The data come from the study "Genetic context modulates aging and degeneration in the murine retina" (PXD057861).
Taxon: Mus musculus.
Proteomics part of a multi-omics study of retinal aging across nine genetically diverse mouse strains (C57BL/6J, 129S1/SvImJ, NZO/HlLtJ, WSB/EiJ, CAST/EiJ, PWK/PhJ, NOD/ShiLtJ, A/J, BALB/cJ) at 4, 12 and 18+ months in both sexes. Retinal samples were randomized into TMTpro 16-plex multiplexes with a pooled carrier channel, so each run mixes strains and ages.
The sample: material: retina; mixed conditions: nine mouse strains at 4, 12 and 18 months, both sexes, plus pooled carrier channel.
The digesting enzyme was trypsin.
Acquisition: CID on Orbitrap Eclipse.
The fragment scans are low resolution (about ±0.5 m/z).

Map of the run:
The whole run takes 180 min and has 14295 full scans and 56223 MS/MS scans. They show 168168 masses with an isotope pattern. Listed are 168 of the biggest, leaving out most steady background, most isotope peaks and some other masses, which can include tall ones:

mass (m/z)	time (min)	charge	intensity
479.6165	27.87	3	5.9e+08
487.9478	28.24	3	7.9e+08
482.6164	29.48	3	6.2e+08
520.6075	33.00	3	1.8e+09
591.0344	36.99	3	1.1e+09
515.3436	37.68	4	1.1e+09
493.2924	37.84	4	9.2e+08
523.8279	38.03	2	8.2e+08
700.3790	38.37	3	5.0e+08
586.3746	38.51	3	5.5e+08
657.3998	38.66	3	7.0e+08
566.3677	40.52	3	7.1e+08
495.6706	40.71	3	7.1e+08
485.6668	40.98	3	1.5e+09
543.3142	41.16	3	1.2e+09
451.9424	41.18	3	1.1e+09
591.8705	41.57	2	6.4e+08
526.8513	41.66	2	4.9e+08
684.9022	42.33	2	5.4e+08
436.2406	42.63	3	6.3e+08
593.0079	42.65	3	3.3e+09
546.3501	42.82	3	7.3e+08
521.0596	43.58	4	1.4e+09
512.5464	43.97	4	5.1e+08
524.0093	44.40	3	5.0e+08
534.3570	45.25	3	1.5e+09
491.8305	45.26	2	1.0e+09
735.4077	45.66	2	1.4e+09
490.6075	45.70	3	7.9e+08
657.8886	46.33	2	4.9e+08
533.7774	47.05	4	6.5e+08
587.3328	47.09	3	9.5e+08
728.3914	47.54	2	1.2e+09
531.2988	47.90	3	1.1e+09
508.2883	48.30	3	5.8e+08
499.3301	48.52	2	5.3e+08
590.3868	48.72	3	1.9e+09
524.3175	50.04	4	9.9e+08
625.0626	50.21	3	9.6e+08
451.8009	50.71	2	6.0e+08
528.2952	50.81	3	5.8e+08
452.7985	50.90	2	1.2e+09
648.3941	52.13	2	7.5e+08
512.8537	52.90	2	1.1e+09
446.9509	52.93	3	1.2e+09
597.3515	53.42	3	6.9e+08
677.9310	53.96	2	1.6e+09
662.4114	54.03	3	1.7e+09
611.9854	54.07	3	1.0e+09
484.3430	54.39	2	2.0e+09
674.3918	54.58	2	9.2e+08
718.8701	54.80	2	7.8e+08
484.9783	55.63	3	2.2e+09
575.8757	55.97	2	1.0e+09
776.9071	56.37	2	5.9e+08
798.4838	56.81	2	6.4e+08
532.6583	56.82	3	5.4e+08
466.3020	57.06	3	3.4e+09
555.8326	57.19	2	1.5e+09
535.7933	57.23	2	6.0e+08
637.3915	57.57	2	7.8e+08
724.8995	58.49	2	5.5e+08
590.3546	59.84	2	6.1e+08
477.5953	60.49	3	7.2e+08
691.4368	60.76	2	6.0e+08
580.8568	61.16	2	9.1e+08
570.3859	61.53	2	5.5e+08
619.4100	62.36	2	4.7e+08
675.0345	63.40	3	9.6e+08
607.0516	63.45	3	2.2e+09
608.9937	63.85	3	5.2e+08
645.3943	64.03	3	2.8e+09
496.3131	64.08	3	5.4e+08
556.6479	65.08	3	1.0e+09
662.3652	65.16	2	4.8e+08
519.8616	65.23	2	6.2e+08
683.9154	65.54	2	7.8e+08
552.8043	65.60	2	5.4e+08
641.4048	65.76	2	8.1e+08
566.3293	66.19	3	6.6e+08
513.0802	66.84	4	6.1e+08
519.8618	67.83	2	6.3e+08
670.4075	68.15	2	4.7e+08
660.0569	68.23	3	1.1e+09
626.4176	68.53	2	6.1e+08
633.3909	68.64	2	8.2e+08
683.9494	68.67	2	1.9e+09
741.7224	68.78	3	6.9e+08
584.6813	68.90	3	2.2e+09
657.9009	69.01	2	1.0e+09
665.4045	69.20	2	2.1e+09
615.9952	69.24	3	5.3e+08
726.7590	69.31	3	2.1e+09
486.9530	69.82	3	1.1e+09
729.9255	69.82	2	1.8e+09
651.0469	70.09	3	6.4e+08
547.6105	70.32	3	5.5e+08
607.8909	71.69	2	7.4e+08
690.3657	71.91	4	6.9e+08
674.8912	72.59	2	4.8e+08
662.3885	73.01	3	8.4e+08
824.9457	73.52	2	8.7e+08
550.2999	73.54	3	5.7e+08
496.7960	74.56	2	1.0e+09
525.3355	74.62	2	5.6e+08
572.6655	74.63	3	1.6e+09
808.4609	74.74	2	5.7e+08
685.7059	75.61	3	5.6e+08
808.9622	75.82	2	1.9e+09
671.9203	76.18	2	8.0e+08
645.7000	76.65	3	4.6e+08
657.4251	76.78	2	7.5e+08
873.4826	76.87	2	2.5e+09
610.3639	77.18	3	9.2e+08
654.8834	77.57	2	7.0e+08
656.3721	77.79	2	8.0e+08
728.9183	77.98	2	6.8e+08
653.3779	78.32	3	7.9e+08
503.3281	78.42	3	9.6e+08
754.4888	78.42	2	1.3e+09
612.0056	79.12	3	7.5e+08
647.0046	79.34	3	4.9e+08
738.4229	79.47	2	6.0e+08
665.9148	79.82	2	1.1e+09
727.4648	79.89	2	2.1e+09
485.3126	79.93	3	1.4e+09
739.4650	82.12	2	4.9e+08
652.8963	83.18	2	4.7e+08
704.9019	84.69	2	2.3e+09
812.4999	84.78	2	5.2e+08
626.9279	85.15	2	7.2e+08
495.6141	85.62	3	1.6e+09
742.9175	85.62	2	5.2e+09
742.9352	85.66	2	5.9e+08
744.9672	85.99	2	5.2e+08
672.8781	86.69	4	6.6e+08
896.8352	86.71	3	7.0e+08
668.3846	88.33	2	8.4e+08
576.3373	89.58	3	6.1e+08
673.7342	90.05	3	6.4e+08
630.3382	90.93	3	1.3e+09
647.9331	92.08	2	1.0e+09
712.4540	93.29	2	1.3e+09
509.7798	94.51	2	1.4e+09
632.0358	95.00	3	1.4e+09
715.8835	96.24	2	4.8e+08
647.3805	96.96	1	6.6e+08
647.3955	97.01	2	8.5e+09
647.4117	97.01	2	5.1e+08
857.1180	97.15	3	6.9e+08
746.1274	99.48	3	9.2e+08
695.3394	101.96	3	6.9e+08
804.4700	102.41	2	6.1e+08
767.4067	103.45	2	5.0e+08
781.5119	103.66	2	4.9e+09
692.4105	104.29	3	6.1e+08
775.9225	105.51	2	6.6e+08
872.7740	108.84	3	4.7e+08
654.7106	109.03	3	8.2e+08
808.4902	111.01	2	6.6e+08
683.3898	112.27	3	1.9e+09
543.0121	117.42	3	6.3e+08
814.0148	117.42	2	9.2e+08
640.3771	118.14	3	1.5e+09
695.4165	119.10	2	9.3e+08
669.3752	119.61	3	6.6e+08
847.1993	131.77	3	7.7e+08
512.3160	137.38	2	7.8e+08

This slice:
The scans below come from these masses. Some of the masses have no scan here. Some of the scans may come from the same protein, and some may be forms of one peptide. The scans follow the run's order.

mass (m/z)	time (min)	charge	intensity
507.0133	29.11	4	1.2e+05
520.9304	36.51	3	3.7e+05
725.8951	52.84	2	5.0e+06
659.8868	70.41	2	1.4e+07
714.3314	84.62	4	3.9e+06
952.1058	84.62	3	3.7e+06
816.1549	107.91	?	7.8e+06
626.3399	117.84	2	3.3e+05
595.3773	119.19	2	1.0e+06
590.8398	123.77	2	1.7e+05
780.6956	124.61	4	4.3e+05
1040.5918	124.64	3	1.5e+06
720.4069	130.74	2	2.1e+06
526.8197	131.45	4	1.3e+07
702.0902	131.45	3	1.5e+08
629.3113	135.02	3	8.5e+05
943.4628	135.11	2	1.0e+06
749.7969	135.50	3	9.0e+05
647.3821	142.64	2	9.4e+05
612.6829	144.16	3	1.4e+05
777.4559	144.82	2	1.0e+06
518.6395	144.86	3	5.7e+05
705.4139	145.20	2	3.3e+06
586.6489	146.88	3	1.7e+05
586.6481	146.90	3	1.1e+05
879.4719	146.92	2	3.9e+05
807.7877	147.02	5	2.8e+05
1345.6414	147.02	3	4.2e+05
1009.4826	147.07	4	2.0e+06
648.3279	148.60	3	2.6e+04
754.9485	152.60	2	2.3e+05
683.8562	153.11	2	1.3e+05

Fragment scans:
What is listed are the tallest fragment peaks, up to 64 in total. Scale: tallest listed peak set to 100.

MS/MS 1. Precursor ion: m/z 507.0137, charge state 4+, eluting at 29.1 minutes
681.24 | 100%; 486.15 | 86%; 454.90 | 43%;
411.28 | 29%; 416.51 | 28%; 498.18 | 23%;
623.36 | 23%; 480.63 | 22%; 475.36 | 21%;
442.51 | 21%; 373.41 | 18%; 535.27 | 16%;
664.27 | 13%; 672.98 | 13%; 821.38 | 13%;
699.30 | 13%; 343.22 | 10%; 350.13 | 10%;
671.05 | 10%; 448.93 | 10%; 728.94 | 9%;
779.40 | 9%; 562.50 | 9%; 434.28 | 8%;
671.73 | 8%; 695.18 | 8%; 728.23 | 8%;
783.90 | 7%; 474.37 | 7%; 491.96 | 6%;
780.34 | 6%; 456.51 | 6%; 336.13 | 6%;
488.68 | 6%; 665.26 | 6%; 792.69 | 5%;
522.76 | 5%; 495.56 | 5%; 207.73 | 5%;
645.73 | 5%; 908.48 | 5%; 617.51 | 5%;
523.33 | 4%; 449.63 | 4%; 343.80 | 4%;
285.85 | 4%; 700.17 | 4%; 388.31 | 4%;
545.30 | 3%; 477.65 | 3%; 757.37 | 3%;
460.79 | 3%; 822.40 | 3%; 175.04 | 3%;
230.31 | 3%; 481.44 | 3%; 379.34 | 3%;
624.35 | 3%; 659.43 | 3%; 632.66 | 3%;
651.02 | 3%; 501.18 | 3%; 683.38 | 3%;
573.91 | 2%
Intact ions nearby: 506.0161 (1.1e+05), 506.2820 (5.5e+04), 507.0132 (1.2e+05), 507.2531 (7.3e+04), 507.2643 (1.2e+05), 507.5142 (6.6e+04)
Match: [TMTpro]-HQDK[TMTpro]EDESC[Carbamidomethyl]LR (prob. 0.99)
Ions assigned:
  681.24 b6^2
  486.15 y9^3
  454.90 y7^2
  416.51 b5^3
  535.27 y4
  664.27 y5
  343.22 b3^2
  671.05 y8^2
  779.40 y6
  665.26 y5+i
  908.48 y7
  175.04 y1

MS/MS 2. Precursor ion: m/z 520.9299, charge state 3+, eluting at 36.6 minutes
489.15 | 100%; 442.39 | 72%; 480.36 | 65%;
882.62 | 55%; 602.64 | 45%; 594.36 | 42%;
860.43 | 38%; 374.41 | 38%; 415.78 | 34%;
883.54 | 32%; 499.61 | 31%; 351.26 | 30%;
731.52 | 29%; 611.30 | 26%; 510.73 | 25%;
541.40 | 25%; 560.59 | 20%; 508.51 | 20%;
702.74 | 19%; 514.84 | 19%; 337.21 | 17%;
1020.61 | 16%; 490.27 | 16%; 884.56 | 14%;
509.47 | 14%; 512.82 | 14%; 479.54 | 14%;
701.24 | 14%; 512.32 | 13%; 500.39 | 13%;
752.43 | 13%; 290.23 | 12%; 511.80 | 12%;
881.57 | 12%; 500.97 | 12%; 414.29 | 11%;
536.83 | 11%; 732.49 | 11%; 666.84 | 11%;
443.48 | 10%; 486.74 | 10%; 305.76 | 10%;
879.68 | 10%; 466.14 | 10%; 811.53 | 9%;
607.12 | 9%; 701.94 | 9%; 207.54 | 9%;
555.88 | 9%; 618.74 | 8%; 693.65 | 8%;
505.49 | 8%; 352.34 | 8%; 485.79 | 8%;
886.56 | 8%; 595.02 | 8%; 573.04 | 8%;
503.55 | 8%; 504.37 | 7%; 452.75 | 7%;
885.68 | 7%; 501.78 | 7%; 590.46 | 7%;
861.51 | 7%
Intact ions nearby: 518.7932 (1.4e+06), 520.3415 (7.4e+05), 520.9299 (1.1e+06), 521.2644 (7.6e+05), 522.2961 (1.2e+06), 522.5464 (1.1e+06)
Match: [TMTpro]-HVC[Carbamidomethyl]EELDAQR (prob. 0.99)
Ions assigned:
  489.15 y4
  442.39 b1
  480.36 b5^2
  602.64 y5
  594.36 b7^2
  860.43 y7
  374.41 y3
  415.78 b4^2
  351.26 b3^2
  731.52 y6
  510.73 y8^2
  541.40 b2
  560.59 y9^2
  1020.61 y8
  490.27 y4+i
  536.83 b6^2
  732.49 y6+i
  443.48 b1+i
  861.51 y7+i

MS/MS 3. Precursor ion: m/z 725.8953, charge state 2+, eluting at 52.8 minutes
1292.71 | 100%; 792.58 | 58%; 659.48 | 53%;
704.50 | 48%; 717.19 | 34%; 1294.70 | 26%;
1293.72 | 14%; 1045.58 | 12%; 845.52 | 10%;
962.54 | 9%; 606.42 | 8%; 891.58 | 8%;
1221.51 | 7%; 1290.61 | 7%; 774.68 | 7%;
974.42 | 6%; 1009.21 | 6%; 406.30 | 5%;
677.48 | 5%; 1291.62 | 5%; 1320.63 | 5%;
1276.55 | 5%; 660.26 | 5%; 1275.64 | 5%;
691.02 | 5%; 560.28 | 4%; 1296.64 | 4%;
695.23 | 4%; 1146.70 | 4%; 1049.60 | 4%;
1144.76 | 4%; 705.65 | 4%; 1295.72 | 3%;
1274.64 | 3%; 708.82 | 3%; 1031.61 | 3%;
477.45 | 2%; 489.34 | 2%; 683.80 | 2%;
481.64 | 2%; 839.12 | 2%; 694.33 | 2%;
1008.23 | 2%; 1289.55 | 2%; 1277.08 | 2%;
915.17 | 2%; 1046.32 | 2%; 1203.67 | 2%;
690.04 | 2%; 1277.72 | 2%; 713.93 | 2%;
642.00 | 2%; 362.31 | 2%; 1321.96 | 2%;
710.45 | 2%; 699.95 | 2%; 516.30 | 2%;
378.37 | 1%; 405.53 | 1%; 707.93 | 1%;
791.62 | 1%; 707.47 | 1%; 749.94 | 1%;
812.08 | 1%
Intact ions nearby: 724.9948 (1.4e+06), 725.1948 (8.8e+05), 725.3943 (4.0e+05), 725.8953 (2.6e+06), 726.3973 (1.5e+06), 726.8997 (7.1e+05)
Match: [TMTpro]-TAEADVASLNR (prob. 0.99)
Ions assigned:
  792.58 b5
  659.48 y6
  717.19 parent-H2O^2
  1045.58 y10
  845.52 y8
  962.54 b7
  606.42 b3
  891.58 b6
  406.30 b1
  677.48 b4
  1049.60 b8
  1144.76 b9-H2O
  1031.61 b8-H2O
  477.45 b2
  489.34 y4
  378.37 a1

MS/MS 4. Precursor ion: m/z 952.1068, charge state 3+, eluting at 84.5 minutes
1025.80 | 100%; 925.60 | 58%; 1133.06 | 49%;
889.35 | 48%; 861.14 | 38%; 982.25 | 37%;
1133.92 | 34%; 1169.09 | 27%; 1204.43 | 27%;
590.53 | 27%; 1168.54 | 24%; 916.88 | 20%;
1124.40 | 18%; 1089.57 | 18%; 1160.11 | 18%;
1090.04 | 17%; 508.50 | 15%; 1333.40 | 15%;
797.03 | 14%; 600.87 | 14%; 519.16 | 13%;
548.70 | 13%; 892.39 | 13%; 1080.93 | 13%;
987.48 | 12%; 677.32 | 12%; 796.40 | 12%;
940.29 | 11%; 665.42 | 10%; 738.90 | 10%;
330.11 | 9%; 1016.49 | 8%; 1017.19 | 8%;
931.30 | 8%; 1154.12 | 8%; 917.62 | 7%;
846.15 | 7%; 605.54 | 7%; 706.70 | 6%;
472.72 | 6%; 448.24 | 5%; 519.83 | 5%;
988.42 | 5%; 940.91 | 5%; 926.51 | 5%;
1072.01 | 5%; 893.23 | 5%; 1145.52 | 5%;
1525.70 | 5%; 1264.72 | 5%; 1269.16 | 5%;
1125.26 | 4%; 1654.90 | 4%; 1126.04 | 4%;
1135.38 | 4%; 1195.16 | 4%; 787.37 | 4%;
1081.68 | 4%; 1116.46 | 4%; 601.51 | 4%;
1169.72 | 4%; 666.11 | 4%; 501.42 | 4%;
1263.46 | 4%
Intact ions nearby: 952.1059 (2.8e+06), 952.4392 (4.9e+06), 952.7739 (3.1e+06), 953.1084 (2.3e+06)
Match: [Acetyl]-M[Oxidation]EEAASQSLEEDFEGQATHTGPK[TMTpro] (prob. 0.99)
Ions assigned:
  1025.80 y16^2
  925.60 y14^2
  1133.06 y18^2
  889.35 y22^3
  861.14 y13^2
  982.25 y15^2
  1204.43 y20^2
  590.53 b5
  1168.54 y19^2
  916.88 y14-H2O^2
  1124.40 y18-H2O^2
  1089.57 y17^2
  508.50 y7^2
  1333.40 y22^2
  600.87 y9^2
  519.16 b4
  548.70 y2
  892.39 b8
  1080.93 y17-H2O^2
  987.48 b9-H2O
  677.32 b6
  796.40 y12^2
  665.42 y10^2
  738.90 y11^2
  1154.12 b21^2
  605.54 y3
  706.70 y4
  448.24 b3
  988.42 b9-H2O+i
  893.23 b8+i
  1525.70 b13
  1654.90 b14
  501.42 b4-H2O
  1263.46 b11

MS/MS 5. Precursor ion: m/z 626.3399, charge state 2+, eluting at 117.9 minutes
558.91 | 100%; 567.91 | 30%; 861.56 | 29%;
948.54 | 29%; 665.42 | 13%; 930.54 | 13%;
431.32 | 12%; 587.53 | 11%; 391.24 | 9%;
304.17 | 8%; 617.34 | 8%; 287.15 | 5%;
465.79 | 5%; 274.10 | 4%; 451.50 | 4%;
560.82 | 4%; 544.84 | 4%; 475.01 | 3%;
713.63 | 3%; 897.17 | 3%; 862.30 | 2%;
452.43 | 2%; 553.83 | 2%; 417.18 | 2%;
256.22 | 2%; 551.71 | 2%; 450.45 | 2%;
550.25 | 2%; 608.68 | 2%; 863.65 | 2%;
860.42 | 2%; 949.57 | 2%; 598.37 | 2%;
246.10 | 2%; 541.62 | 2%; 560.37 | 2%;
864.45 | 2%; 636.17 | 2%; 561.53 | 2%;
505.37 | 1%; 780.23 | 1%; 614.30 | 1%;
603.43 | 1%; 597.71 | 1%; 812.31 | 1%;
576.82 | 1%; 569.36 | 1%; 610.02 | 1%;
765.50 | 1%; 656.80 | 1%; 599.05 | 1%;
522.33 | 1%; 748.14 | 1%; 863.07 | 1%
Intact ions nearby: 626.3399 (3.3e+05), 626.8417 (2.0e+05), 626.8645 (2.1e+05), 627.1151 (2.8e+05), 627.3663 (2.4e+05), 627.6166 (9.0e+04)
Match: [TMTpro]-SLC[Carbamidomethyl]PVSWV (prob. 0.98)
Ions assigned:
  861.56 b5
  948.54 b6
  665.42 b3
  930.54 b6-H2O
  587.53 y5
  391.24 y3
  304.17 y2
  617.34 parent-H2O^2
  287.15 y2-NH3
  949.57 b6+i

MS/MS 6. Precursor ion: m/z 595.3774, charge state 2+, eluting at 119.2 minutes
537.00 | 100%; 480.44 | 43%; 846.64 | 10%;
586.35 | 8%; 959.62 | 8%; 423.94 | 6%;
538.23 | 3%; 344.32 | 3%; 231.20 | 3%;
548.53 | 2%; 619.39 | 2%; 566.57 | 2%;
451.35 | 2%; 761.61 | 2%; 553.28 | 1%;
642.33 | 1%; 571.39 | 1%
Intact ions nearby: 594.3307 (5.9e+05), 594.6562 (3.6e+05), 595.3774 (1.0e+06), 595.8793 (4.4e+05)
Match: [TMTpro]-SGVAGGILLV (prob. 0.90)
Ions assigned:
  846.64 b7
  586.35 parent-H2O^2
  959.62 b8
  344.32 y3
  231.20 y2
  548.53 b3
  619.39 b4
  571.39 y6

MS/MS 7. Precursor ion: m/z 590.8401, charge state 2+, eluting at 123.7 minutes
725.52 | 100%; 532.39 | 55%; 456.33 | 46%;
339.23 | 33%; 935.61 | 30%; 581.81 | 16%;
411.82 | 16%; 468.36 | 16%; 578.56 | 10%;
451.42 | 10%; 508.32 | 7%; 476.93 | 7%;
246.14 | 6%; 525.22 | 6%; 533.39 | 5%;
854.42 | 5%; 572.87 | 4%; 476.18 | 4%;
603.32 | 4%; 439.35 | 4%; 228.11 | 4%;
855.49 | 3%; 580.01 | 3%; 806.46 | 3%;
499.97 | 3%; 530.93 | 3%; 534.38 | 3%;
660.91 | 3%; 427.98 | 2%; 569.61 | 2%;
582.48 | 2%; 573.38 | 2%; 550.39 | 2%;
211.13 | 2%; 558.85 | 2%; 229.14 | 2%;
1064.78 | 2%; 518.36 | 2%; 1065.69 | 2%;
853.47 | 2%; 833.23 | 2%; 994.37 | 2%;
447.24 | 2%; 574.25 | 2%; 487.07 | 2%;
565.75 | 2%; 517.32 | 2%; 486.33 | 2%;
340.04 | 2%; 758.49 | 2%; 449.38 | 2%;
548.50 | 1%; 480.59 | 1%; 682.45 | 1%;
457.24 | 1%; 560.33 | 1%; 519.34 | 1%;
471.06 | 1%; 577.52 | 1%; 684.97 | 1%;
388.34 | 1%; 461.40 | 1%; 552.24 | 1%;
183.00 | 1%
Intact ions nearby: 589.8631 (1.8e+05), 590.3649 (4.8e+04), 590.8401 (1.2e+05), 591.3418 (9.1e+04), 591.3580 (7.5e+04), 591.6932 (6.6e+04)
Match: [TMTpro]-AAMFPLQV (prob. 0.95)
Ions assigned:
  725.52 b4
  456.33 y4
  935.61 b6
  581.81 parent-H2O^2
  578.56 b3
  246.14 y2
  603.32 y5
  439.35 y4-NH3
  228.11 y2-H2O
  550.39 a3
  457.24 y4+i

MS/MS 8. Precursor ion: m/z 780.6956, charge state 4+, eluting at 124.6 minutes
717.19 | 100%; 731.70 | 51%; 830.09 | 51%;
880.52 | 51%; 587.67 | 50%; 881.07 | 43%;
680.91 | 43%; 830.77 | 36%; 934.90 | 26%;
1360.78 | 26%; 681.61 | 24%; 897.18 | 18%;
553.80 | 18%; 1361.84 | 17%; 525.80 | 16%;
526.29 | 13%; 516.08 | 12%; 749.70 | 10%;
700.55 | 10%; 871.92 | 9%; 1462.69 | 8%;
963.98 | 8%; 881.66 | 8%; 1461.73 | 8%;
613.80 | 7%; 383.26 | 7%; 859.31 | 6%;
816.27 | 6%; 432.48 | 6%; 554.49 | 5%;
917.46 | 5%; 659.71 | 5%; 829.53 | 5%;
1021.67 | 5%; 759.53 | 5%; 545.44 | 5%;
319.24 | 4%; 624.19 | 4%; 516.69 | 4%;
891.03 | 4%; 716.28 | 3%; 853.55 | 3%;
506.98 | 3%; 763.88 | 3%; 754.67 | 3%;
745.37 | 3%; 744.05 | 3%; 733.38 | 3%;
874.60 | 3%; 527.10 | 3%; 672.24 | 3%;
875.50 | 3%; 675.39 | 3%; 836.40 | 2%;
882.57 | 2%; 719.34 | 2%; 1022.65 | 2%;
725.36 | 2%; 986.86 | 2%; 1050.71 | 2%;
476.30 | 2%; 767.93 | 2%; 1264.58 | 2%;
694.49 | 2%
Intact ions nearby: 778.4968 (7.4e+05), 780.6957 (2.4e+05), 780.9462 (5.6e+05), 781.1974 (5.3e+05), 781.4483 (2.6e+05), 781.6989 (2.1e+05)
Match: [TMTpro]-DK[TMTpro]VVPVADIITPNQFEAELLSGR (prob. 0.99)
Ions assigned:
  717.19 b8^2
  731.70 y13^2
  830.09 b10^2
  880.52 b11^2
  680.91 y12^2
  1360.78 y12
  1361.84 y12+i
  525.80 b4^2
  871.92 b11-H2O^2 or b11-NH3^2
  1462.69 y13+i
  1461.73 y13
  1021.67 y9
  545.44 y5
  319.24 y3
  745.37 y7
  874.60 y8
  1022.65 y9+i
  1050.71 b4
  476.30 b3^2

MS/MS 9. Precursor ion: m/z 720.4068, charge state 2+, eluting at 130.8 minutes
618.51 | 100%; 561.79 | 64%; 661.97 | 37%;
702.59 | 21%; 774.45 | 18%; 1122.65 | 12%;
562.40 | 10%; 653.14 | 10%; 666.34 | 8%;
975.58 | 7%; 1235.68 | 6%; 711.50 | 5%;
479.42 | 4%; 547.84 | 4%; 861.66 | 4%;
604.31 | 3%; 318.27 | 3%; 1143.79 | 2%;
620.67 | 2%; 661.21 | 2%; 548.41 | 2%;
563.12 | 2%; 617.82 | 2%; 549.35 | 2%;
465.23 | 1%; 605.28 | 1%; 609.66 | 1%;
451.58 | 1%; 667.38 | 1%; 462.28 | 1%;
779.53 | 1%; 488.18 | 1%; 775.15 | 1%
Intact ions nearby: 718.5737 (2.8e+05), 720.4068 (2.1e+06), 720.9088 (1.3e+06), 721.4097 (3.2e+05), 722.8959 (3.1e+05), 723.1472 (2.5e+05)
Match: [TMTpro]-GGELISNFISV (prob. 0.99)
Ions assigned:
  774.45 b5
  1122.65 b8
  562.40 y5-NH3
  666.34 y6
  975.58 b7
  1235.68 b9
  711.50 parent-H2O^2
  861.66 b6
  318.27 y3
  465.23 y4
  667.38 y6+i

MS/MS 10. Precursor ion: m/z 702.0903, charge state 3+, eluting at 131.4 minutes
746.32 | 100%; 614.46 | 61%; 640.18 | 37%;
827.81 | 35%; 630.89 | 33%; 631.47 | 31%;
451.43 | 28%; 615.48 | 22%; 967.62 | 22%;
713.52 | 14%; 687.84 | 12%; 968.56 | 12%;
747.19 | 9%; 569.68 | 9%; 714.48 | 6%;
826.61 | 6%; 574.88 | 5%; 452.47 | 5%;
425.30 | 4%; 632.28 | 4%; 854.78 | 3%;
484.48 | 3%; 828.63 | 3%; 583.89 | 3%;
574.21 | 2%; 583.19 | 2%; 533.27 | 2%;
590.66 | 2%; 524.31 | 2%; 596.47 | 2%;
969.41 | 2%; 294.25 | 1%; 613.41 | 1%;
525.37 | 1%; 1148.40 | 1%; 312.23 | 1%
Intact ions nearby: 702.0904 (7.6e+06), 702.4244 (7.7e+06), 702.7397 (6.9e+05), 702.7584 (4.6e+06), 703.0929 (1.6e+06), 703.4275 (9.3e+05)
Match: [TMTpro]-FSTDVLPTLLVYK[TMTpro] (prob. 0.99)
Ions assigned:
  746.32 b11^2
  614.46 y2
  640.18 b9^2
  827.81 b12^2
  630.89 b9-H2O^2
  451.43 y1
  615.48 y2+i
  967.62 b6
  713.52 y3
  687.84 b10-H2O^2 or b10-NH3^2
  968.56 b6+i
  569.68 y7^2
  714.48 y3+i
  826.61 y4
  484.48 b6^2

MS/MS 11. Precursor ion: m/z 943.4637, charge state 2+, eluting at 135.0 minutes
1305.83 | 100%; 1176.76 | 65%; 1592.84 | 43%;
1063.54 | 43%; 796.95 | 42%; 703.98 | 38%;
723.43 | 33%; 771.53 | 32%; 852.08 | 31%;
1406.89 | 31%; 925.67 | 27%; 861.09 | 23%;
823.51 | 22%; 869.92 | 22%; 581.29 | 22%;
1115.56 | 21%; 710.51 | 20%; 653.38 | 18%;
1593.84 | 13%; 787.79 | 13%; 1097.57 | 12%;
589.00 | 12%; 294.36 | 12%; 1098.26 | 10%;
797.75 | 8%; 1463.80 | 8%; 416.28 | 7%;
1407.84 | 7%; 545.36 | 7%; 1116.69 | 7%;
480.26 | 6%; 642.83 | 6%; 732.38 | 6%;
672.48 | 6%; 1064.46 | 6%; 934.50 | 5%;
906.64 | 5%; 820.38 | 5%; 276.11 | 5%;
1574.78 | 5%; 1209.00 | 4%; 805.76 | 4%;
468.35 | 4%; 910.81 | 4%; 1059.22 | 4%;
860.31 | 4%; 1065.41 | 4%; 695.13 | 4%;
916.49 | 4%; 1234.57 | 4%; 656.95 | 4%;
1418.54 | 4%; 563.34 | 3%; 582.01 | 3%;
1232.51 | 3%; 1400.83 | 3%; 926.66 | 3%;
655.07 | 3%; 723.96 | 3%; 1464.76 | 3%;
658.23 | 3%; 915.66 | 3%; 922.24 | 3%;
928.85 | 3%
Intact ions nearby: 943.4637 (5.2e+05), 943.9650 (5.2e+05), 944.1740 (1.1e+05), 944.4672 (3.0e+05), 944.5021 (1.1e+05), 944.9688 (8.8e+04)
Match: [TMTpro]-YGFVYELETGEQF (prob. 0.99)
Ions assigned:
  1305.83 b8
  1176.76 b7
  1592.84 b11
  1063.54 b6
  771.53 b4
  1406.89 b9
  823.51 y7
  581.29 y5
  1115.56 y9
  710.51 y6
  1593.84 b11+i
  1097.57 y9-H2O
  294.36 y2
  1463.80 b10
  1407.84 b9+i
  1116.69 y9+i
  480.26 y4
  672.48 b3
  1064.46 b6+i
  906.64 a5
  276.11 y2-H2O
  1574.78 b11-H2O
  468.35 b1
  916.49 b5-H2O
  563.34 y5-H2O
  1400.83 y12-H2O
  1464.76 b10+i

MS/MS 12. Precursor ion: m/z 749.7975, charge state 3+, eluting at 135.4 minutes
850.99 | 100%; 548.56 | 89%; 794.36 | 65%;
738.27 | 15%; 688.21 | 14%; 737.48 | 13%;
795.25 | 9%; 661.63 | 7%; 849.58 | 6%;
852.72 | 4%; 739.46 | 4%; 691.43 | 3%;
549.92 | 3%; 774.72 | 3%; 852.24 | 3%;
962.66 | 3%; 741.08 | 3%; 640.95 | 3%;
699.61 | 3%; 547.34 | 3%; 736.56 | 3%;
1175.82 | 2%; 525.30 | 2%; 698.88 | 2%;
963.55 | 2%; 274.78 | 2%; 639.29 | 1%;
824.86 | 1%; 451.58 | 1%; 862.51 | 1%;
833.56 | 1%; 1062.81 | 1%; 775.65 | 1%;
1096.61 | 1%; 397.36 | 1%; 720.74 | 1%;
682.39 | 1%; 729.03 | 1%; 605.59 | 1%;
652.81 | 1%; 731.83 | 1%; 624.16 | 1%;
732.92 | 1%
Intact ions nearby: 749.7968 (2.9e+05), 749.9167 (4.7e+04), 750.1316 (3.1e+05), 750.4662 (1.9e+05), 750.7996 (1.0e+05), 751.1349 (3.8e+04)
Match: [TMTpro]-TYEK[TMTpro]LTEIIPK[TMTpro] (prob. 0.95)
Ions assigned:
  850.99 b9^2
  548.56 y2
  794.36 b8^2
  737.48 b7^2
  661.63 y3
  774.72 y4
  775.65 y4+i

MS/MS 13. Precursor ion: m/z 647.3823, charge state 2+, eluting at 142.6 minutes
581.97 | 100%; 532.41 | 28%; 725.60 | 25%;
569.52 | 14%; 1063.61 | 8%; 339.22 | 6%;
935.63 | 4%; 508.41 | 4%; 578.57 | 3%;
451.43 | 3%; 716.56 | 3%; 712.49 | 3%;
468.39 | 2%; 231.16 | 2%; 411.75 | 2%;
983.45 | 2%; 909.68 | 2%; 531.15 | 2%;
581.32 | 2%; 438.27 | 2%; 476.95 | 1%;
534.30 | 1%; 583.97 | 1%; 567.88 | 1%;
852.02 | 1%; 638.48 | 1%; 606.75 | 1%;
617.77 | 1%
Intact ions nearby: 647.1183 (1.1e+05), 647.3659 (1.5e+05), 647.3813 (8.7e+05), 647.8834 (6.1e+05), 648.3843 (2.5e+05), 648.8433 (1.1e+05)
Compared with scan 7, this peptide measures about 113.08 Da heavier. Shared peaks include scan 7's b3, b4 and b6. Moved by the same mass: scan 7's y4 to 569.52 (y5 here), y5 to 716.56 (y6 here).
Match: [TMTpro]-AAMFPLQVL (prob. 0.99)
Ions assigned:
  725.60 b4
  569.52 y5
  1063.61 b7
  935.63 b6
  578.57 b3
  716.56 y6
  231.16 y2

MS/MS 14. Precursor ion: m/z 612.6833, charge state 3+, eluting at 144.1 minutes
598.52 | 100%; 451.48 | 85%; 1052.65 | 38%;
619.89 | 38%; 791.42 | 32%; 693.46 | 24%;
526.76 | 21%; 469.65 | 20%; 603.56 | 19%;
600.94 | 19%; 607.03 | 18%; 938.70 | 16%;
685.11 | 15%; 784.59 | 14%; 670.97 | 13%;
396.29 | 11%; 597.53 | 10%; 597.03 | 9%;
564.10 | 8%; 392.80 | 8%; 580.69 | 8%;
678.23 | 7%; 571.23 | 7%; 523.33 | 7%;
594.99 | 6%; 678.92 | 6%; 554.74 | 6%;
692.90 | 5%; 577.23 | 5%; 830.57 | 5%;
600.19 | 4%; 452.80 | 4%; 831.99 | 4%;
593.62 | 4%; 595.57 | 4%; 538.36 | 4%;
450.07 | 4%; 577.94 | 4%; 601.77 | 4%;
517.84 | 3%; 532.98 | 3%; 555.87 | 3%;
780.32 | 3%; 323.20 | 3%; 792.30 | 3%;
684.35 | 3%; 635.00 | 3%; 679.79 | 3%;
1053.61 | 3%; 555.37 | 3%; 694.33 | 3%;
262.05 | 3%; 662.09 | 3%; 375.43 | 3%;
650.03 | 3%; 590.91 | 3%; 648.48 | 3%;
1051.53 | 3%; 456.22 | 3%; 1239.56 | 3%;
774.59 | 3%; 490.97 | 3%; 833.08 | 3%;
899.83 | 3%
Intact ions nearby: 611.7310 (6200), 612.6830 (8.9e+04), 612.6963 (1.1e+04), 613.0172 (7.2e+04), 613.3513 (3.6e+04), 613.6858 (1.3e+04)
Match: [TMTpro]-FPELFNWFK[TMTpro] (prob. 0.99)
Ions assigned:
  598.52 y2
  451.48 y1
  1052.65 b6
  619.89 b7^2
  791.42 b4
  526.76 b6^2
  469.65 b5^2
  607.03 parent-H2O^3
  938.70 b5
  784.59 y3
  396.29 b4^2
  523.33 y5^2
  450.07 y4^2
  792.30 b4+i
  1053.61 b6+i

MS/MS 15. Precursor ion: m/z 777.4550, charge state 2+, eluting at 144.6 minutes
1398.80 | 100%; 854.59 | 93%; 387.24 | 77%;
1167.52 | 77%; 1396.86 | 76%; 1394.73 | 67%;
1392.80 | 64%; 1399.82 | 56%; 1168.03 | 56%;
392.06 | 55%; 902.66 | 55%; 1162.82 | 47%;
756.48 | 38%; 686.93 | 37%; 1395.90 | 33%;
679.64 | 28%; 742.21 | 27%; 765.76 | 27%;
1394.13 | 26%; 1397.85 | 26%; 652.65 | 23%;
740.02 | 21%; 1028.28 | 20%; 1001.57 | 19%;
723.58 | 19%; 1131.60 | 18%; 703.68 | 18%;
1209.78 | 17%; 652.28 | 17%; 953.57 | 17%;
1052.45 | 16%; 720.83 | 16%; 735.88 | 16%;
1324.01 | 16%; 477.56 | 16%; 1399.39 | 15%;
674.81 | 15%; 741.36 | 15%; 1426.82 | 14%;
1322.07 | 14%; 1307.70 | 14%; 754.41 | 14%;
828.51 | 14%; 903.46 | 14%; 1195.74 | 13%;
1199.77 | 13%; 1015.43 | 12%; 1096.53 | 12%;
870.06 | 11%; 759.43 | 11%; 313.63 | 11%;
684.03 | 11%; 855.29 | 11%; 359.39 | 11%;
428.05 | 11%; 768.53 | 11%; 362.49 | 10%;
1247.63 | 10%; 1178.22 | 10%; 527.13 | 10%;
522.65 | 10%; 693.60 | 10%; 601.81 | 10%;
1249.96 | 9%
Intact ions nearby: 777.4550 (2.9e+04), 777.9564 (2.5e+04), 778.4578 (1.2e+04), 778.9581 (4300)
Match: [TMTpro]-SFLAMVVDIVR (prob. 0.99)
Ions assigned:
  854.59 b5
  387.24 y3
  1167.52 b8
  902.66 y8
  1162.82 y10
  652.65 b3
  723.58 b4
  953.57 b6
  768.53 parent-H2O^2

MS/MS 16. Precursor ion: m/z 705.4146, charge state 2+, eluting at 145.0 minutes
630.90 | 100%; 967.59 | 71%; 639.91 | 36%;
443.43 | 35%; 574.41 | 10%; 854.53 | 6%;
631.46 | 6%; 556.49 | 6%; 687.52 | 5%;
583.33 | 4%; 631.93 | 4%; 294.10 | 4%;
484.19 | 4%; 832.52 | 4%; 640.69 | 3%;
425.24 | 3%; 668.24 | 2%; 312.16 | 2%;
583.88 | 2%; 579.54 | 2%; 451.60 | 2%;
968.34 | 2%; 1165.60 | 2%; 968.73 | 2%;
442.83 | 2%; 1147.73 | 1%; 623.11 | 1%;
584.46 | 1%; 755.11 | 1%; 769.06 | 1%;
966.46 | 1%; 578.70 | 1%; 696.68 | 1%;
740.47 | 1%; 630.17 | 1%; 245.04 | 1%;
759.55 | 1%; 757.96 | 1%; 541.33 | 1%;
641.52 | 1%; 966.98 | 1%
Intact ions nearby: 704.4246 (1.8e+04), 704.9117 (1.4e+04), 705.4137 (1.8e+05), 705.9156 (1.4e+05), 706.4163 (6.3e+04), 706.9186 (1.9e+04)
Match: [TMTpro]-FSTDVLPTLL (prob. 0.99)
Ions assigned:
  967.59 b6
  443.43 y4
  854.53 b5
  556.49 y5
  425.24 y4-H2O

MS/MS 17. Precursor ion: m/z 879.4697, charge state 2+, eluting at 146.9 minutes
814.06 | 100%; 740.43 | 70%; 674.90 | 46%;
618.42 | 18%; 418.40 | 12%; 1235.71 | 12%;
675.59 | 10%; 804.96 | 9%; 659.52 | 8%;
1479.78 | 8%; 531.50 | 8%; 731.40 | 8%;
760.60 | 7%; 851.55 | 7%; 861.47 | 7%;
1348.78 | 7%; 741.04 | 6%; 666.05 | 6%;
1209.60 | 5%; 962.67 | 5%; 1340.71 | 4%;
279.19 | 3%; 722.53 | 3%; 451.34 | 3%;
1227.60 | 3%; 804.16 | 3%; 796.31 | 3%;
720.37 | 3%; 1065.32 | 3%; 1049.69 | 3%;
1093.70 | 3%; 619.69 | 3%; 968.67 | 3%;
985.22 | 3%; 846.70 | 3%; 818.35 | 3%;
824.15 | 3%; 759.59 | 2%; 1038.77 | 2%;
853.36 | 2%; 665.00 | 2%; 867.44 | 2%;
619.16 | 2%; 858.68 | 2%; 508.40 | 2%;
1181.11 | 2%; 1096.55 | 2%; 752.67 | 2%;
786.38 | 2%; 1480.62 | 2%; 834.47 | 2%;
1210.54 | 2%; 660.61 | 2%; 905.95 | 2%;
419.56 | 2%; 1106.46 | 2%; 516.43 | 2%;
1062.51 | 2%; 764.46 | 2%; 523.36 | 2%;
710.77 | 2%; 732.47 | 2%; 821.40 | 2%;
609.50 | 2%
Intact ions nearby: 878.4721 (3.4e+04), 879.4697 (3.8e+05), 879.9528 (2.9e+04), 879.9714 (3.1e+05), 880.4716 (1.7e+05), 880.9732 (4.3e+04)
Match: [TMTpro]-IIGATDSSGELMFL (prob. 0.90)
Ions assigned:
  418.40 b1
  1235.71 b10
  659.52 b4
  1479.78 b12
  531.50 b2
  760.60 b5
  1348.78 b11
  1209.60 y12-H2O
  962.67 b7
  1340.71 y13
  279.19 y2
  1227.60 y12
  796.31 y7
  1049.69 b8
  1480.62 b12+i
  1210.54 y12-H2O+i
  660.61 b4+i
  419.56 b1+i
  523.36 y4

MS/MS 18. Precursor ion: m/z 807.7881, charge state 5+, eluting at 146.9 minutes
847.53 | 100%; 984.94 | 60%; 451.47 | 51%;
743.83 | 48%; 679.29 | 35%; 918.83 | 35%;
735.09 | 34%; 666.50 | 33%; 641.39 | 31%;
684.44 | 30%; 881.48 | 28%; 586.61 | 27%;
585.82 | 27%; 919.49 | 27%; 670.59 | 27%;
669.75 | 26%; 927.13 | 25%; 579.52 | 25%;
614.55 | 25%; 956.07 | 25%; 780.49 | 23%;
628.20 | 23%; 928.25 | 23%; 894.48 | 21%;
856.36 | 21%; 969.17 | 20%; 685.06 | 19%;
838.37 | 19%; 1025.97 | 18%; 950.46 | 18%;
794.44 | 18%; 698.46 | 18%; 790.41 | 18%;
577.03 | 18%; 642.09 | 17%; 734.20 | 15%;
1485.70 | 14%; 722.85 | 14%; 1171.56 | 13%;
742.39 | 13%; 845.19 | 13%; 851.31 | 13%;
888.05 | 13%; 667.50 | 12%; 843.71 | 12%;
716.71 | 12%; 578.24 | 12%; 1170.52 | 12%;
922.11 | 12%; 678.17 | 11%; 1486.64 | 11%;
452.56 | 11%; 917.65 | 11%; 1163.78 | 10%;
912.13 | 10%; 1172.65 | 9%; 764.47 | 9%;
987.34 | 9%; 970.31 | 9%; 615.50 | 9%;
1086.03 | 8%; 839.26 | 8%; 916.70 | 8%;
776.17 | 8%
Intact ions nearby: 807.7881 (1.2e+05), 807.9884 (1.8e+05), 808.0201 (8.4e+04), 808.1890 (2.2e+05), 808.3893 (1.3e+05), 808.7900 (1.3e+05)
Match: [TMTpro]-GFSDEDNTWEPEENLDC[Carbamidomethyl]PDLIAEFLQSQK[TMTpro] (prob. 0.90)
Ions assigned:
  984.94 y14^2
  451.47 y1
  666.50 y3
  684.44 y9^2
  927.13 y13^2
  579.52 y2
  628.20 y8^2
  969.17 b14-H2O^2
  794.44 y4
  1485.70 b10
  667.50 y3+i
  1170.52 b8
  1486.64 b10+i
  452.56 y1+i

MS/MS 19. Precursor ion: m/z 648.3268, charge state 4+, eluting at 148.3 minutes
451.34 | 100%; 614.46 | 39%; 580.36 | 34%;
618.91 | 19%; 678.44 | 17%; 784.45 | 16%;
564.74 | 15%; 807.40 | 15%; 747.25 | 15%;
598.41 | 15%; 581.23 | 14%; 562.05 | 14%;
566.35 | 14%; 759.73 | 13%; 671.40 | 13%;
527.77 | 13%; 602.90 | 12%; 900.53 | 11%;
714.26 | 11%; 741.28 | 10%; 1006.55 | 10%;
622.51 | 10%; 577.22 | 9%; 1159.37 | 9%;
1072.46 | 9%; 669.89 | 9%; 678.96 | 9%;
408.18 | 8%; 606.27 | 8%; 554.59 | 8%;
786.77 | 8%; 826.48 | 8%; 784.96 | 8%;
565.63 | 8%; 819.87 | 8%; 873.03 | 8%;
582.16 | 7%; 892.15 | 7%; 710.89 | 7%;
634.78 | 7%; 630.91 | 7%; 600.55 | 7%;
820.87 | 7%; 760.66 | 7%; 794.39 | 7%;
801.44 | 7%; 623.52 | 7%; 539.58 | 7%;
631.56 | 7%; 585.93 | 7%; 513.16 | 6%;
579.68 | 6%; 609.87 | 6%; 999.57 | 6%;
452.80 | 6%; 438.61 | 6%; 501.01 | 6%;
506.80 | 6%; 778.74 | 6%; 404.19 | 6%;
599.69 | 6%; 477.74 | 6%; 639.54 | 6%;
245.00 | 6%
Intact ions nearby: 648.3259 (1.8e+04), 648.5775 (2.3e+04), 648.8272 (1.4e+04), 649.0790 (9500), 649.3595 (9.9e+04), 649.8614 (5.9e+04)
Match: none found

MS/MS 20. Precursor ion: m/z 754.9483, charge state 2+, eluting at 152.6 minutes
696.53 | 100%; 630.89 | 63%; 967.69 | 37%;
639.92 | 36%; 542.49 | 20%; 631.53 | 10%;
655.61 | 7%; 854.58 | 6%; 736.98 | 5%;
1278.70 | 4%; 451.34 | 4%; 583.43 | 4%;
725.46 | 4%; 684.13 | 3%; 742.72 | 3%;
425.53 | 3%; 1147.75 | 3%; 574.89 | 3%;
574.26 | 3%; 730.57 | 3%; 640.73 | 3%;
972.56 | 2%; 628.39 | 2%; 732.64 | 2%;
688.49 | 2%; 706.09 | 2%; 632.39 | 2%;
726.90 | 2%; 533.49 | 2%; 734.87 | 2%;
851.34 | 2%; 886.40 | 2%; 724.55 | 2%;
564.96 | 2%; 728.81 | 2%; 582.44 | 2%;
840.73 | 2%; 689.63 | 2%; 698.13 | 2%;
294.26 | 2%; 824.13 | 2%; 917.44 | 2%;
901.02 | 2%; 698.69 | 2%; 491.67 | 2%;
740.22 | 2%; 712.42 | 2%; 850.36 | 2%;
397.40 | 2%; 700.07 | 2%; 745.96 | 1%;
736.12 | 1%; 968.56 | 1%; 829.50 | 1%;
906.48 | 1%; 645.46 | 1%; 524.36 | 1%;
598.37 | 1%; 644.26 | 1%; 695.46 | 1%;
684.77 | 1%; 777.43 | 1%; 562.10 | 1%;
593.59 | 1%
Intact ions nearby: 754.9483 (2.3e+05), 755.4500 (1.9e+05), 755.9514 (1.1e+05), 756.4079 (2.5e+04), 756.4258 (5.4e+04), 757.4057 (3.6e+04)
Against scan 16, the neutral mass is about 99.07 Da heavier. Recurring here: scan 16's b5 and b6. Shifted by that mass: scan 16's y4 to 542.49 (y5 here), y5 to 655.61 (y6 here).
Match: [TMTpro]-FSTDVLPTLLV (prob. 0.75)
Ions assigned:
  967.69 b6
  542.49 y5
  655.61 y6
  854.58 b5
  1278.70 b9
  1147.75 b8-H2O
  968.56 b6+i

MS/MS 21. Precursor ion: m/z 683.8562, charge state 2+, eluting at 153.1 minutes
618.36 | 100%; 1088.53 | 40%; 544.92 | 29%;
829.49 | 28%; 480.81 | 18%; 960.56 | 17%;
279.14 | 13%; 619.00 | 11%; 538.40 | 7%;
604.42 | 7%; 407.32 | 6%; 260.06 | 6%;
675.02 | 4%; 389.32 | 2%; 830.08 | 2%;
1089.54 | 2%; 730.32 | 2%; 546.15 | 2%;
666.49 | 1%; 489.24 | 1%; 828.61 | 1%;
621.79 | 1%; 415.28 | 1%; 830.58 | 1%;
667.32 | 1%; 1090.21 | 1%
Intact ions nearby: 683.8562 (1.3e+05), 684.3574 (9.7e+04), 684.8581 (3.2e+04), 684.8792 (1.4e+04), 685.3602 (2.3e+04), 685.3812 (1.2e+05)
Match: [TMTpro]-FDYVMQFL (prob. 0.99)
Ions assigned:
  1088.53 b6
  829.49 b4
  960.56 b5
  279.14 y2
  538.40 y4
  407.32 y3
  675.02 parent-H2O^2
  389.32 y3-H2O
  1089.54 b6+i

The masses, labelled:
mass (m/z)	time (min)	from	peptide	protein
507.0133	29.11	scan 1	[TMTpro]-HQDK[TMTpro]EDESC[Carbamidomethyl]LR	Pdc
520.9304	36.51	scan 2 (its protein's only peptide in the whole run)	[TMTpro]-HVC[Carbamidomethyl]EELDAQR	Golga4 (rests on one peptide)
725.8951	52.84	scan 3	[TMTpro]-TAEADVASLNR	Tpm1
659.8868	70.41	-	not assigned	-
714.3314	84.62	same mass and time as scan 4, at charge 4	[Acetyl]-M[Oxidation]EEAASQSLEEDFEGQATHTGPK[TMTpro]	Pdc
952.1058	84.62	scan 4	[Acetyl]-M[Oxidation]EEAASQSLEEDFEGQATHTGPK[TMTpro]	Pdc
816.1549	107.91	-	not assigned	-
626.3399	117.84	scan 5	[TMTpro]-SLC[Carbamidomethyl]PVSWV	Cox6b1
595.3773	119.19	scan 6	[TMTpro]-SGVAGGILLV	Gls
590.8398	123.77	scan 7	[TMTpro]-AAMFPLQV	Pdxk
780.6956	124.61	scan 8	[TMTpro]-DK[TMTpro]VVPVADIITPNQFEAELLSGR	Pdxk
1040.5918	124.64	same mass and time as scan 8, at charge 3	[TMTpro]-DK[TMTpro]VVPVADIITPNQFEAELLSGR	Pdxk
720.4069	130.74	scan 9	[TMTpro]-GGELISNFISV	Pdc
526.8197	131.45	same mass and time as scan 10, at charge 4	[TMTpro]-FSTDVLPTLLVYK[TMTpro]	Pdc
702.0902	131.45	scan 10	[TMTpro]-FSTDVLPTLLVYK[TMTpro]	Pdc
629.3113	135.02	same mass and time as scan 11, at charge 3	[TMTpro]-YGFVYELETGEQF	Pdc
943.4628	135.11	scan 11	[TMTpro]-YGFVYELETGEQF	Pdc
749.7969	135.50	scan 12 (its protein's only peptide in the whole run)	[TMTpro]-TYEK[TMTpro]LTEIIPK[TMTpro]	Itgb2 (rests on one peptide)
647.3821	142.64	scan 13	[TMTpro]-AAMFPLQVL	Pdxk
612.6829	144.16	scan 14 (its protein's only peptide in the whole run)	[TMTpro]-FPELFNWFK[TMTpro]	Sin3a (rests on one peptide)
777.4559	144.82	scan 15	[TMTpro]-SFLAMVVDIVR	Pdxk
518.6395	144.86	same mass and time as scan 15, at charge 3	[TMTpro]-SFLAMVVDIVR	Pdxk
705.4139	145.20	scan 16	[TMTpro]-FSTDVLPTLL	Pdc
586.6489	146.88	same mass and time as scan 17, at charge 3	[TMTpro]-IIGATDSSGELMFL	Cbx1 (or a close relative)
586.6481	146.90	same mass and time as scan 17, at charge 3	[TMTpro]-IIGATDSSGELMFL	Cbx1 (or a close relative)
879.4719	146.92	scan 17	[TMTpro]-IIGATDSSGELMFL	Cbx1 (or a close relative)
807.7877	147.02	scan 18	[TMTpro]-GFSDEDNTWEPEENLDC[Carbamidomethyl]PDLIAEFLQSQK[TMTpro]	Cbx1
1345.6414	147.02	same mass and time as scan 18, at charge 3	[TMTpro]-GFSDEDNTWEPEENLDC[Carbamidomethyl]PDLIAEFLQSQK[TMTpro]	Cbx1
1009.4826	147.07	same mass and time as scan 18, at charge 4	[TMTpro]-GFSDEDNTWEPEENLDC[Carbamidomethyl]PDLIAEFLQSQK[TMTpro]	Cbx1
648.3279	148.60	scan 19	not assigned	-
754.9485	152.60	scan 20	[TMTpro]-FSTDVLPTLLV (uncertain)	Pdc, if the peptide is right
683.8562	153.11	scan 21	[TMTpro]-FDYVMQFL	Gls

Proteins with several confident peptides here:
- Scans 1, 4, 9, 10, 11 and 16: 6 peptides of Phosducin (Pdc, Q9QW08). These scans cover residues 1-23, 79-89, 109-121 and 179-202 of its 244 residues. Scan 20 may belong here too.
- Scans 6 and 21: 2 peptides of Glutaminase kidney isoform, mitochondrial (Gls, D3Z7P3). These scans cover residues 360-367 and 487-496 of its 674 residues.
- Scans 7, 8, 13 and 15: 4 peptides of Pyridoxal kinase (Pdxk, Q8K183). These scans cover residues 23-31, 89-99 and 138-160 of its 312 residues.
- Scans 17 and 18: 2 peptides of Chromobox protein homolog 1 (Cbx1, P83917). These scans cover residues 44-72 and 122-135 of its 185 residues. 1 of the peptides could also come from a close relative.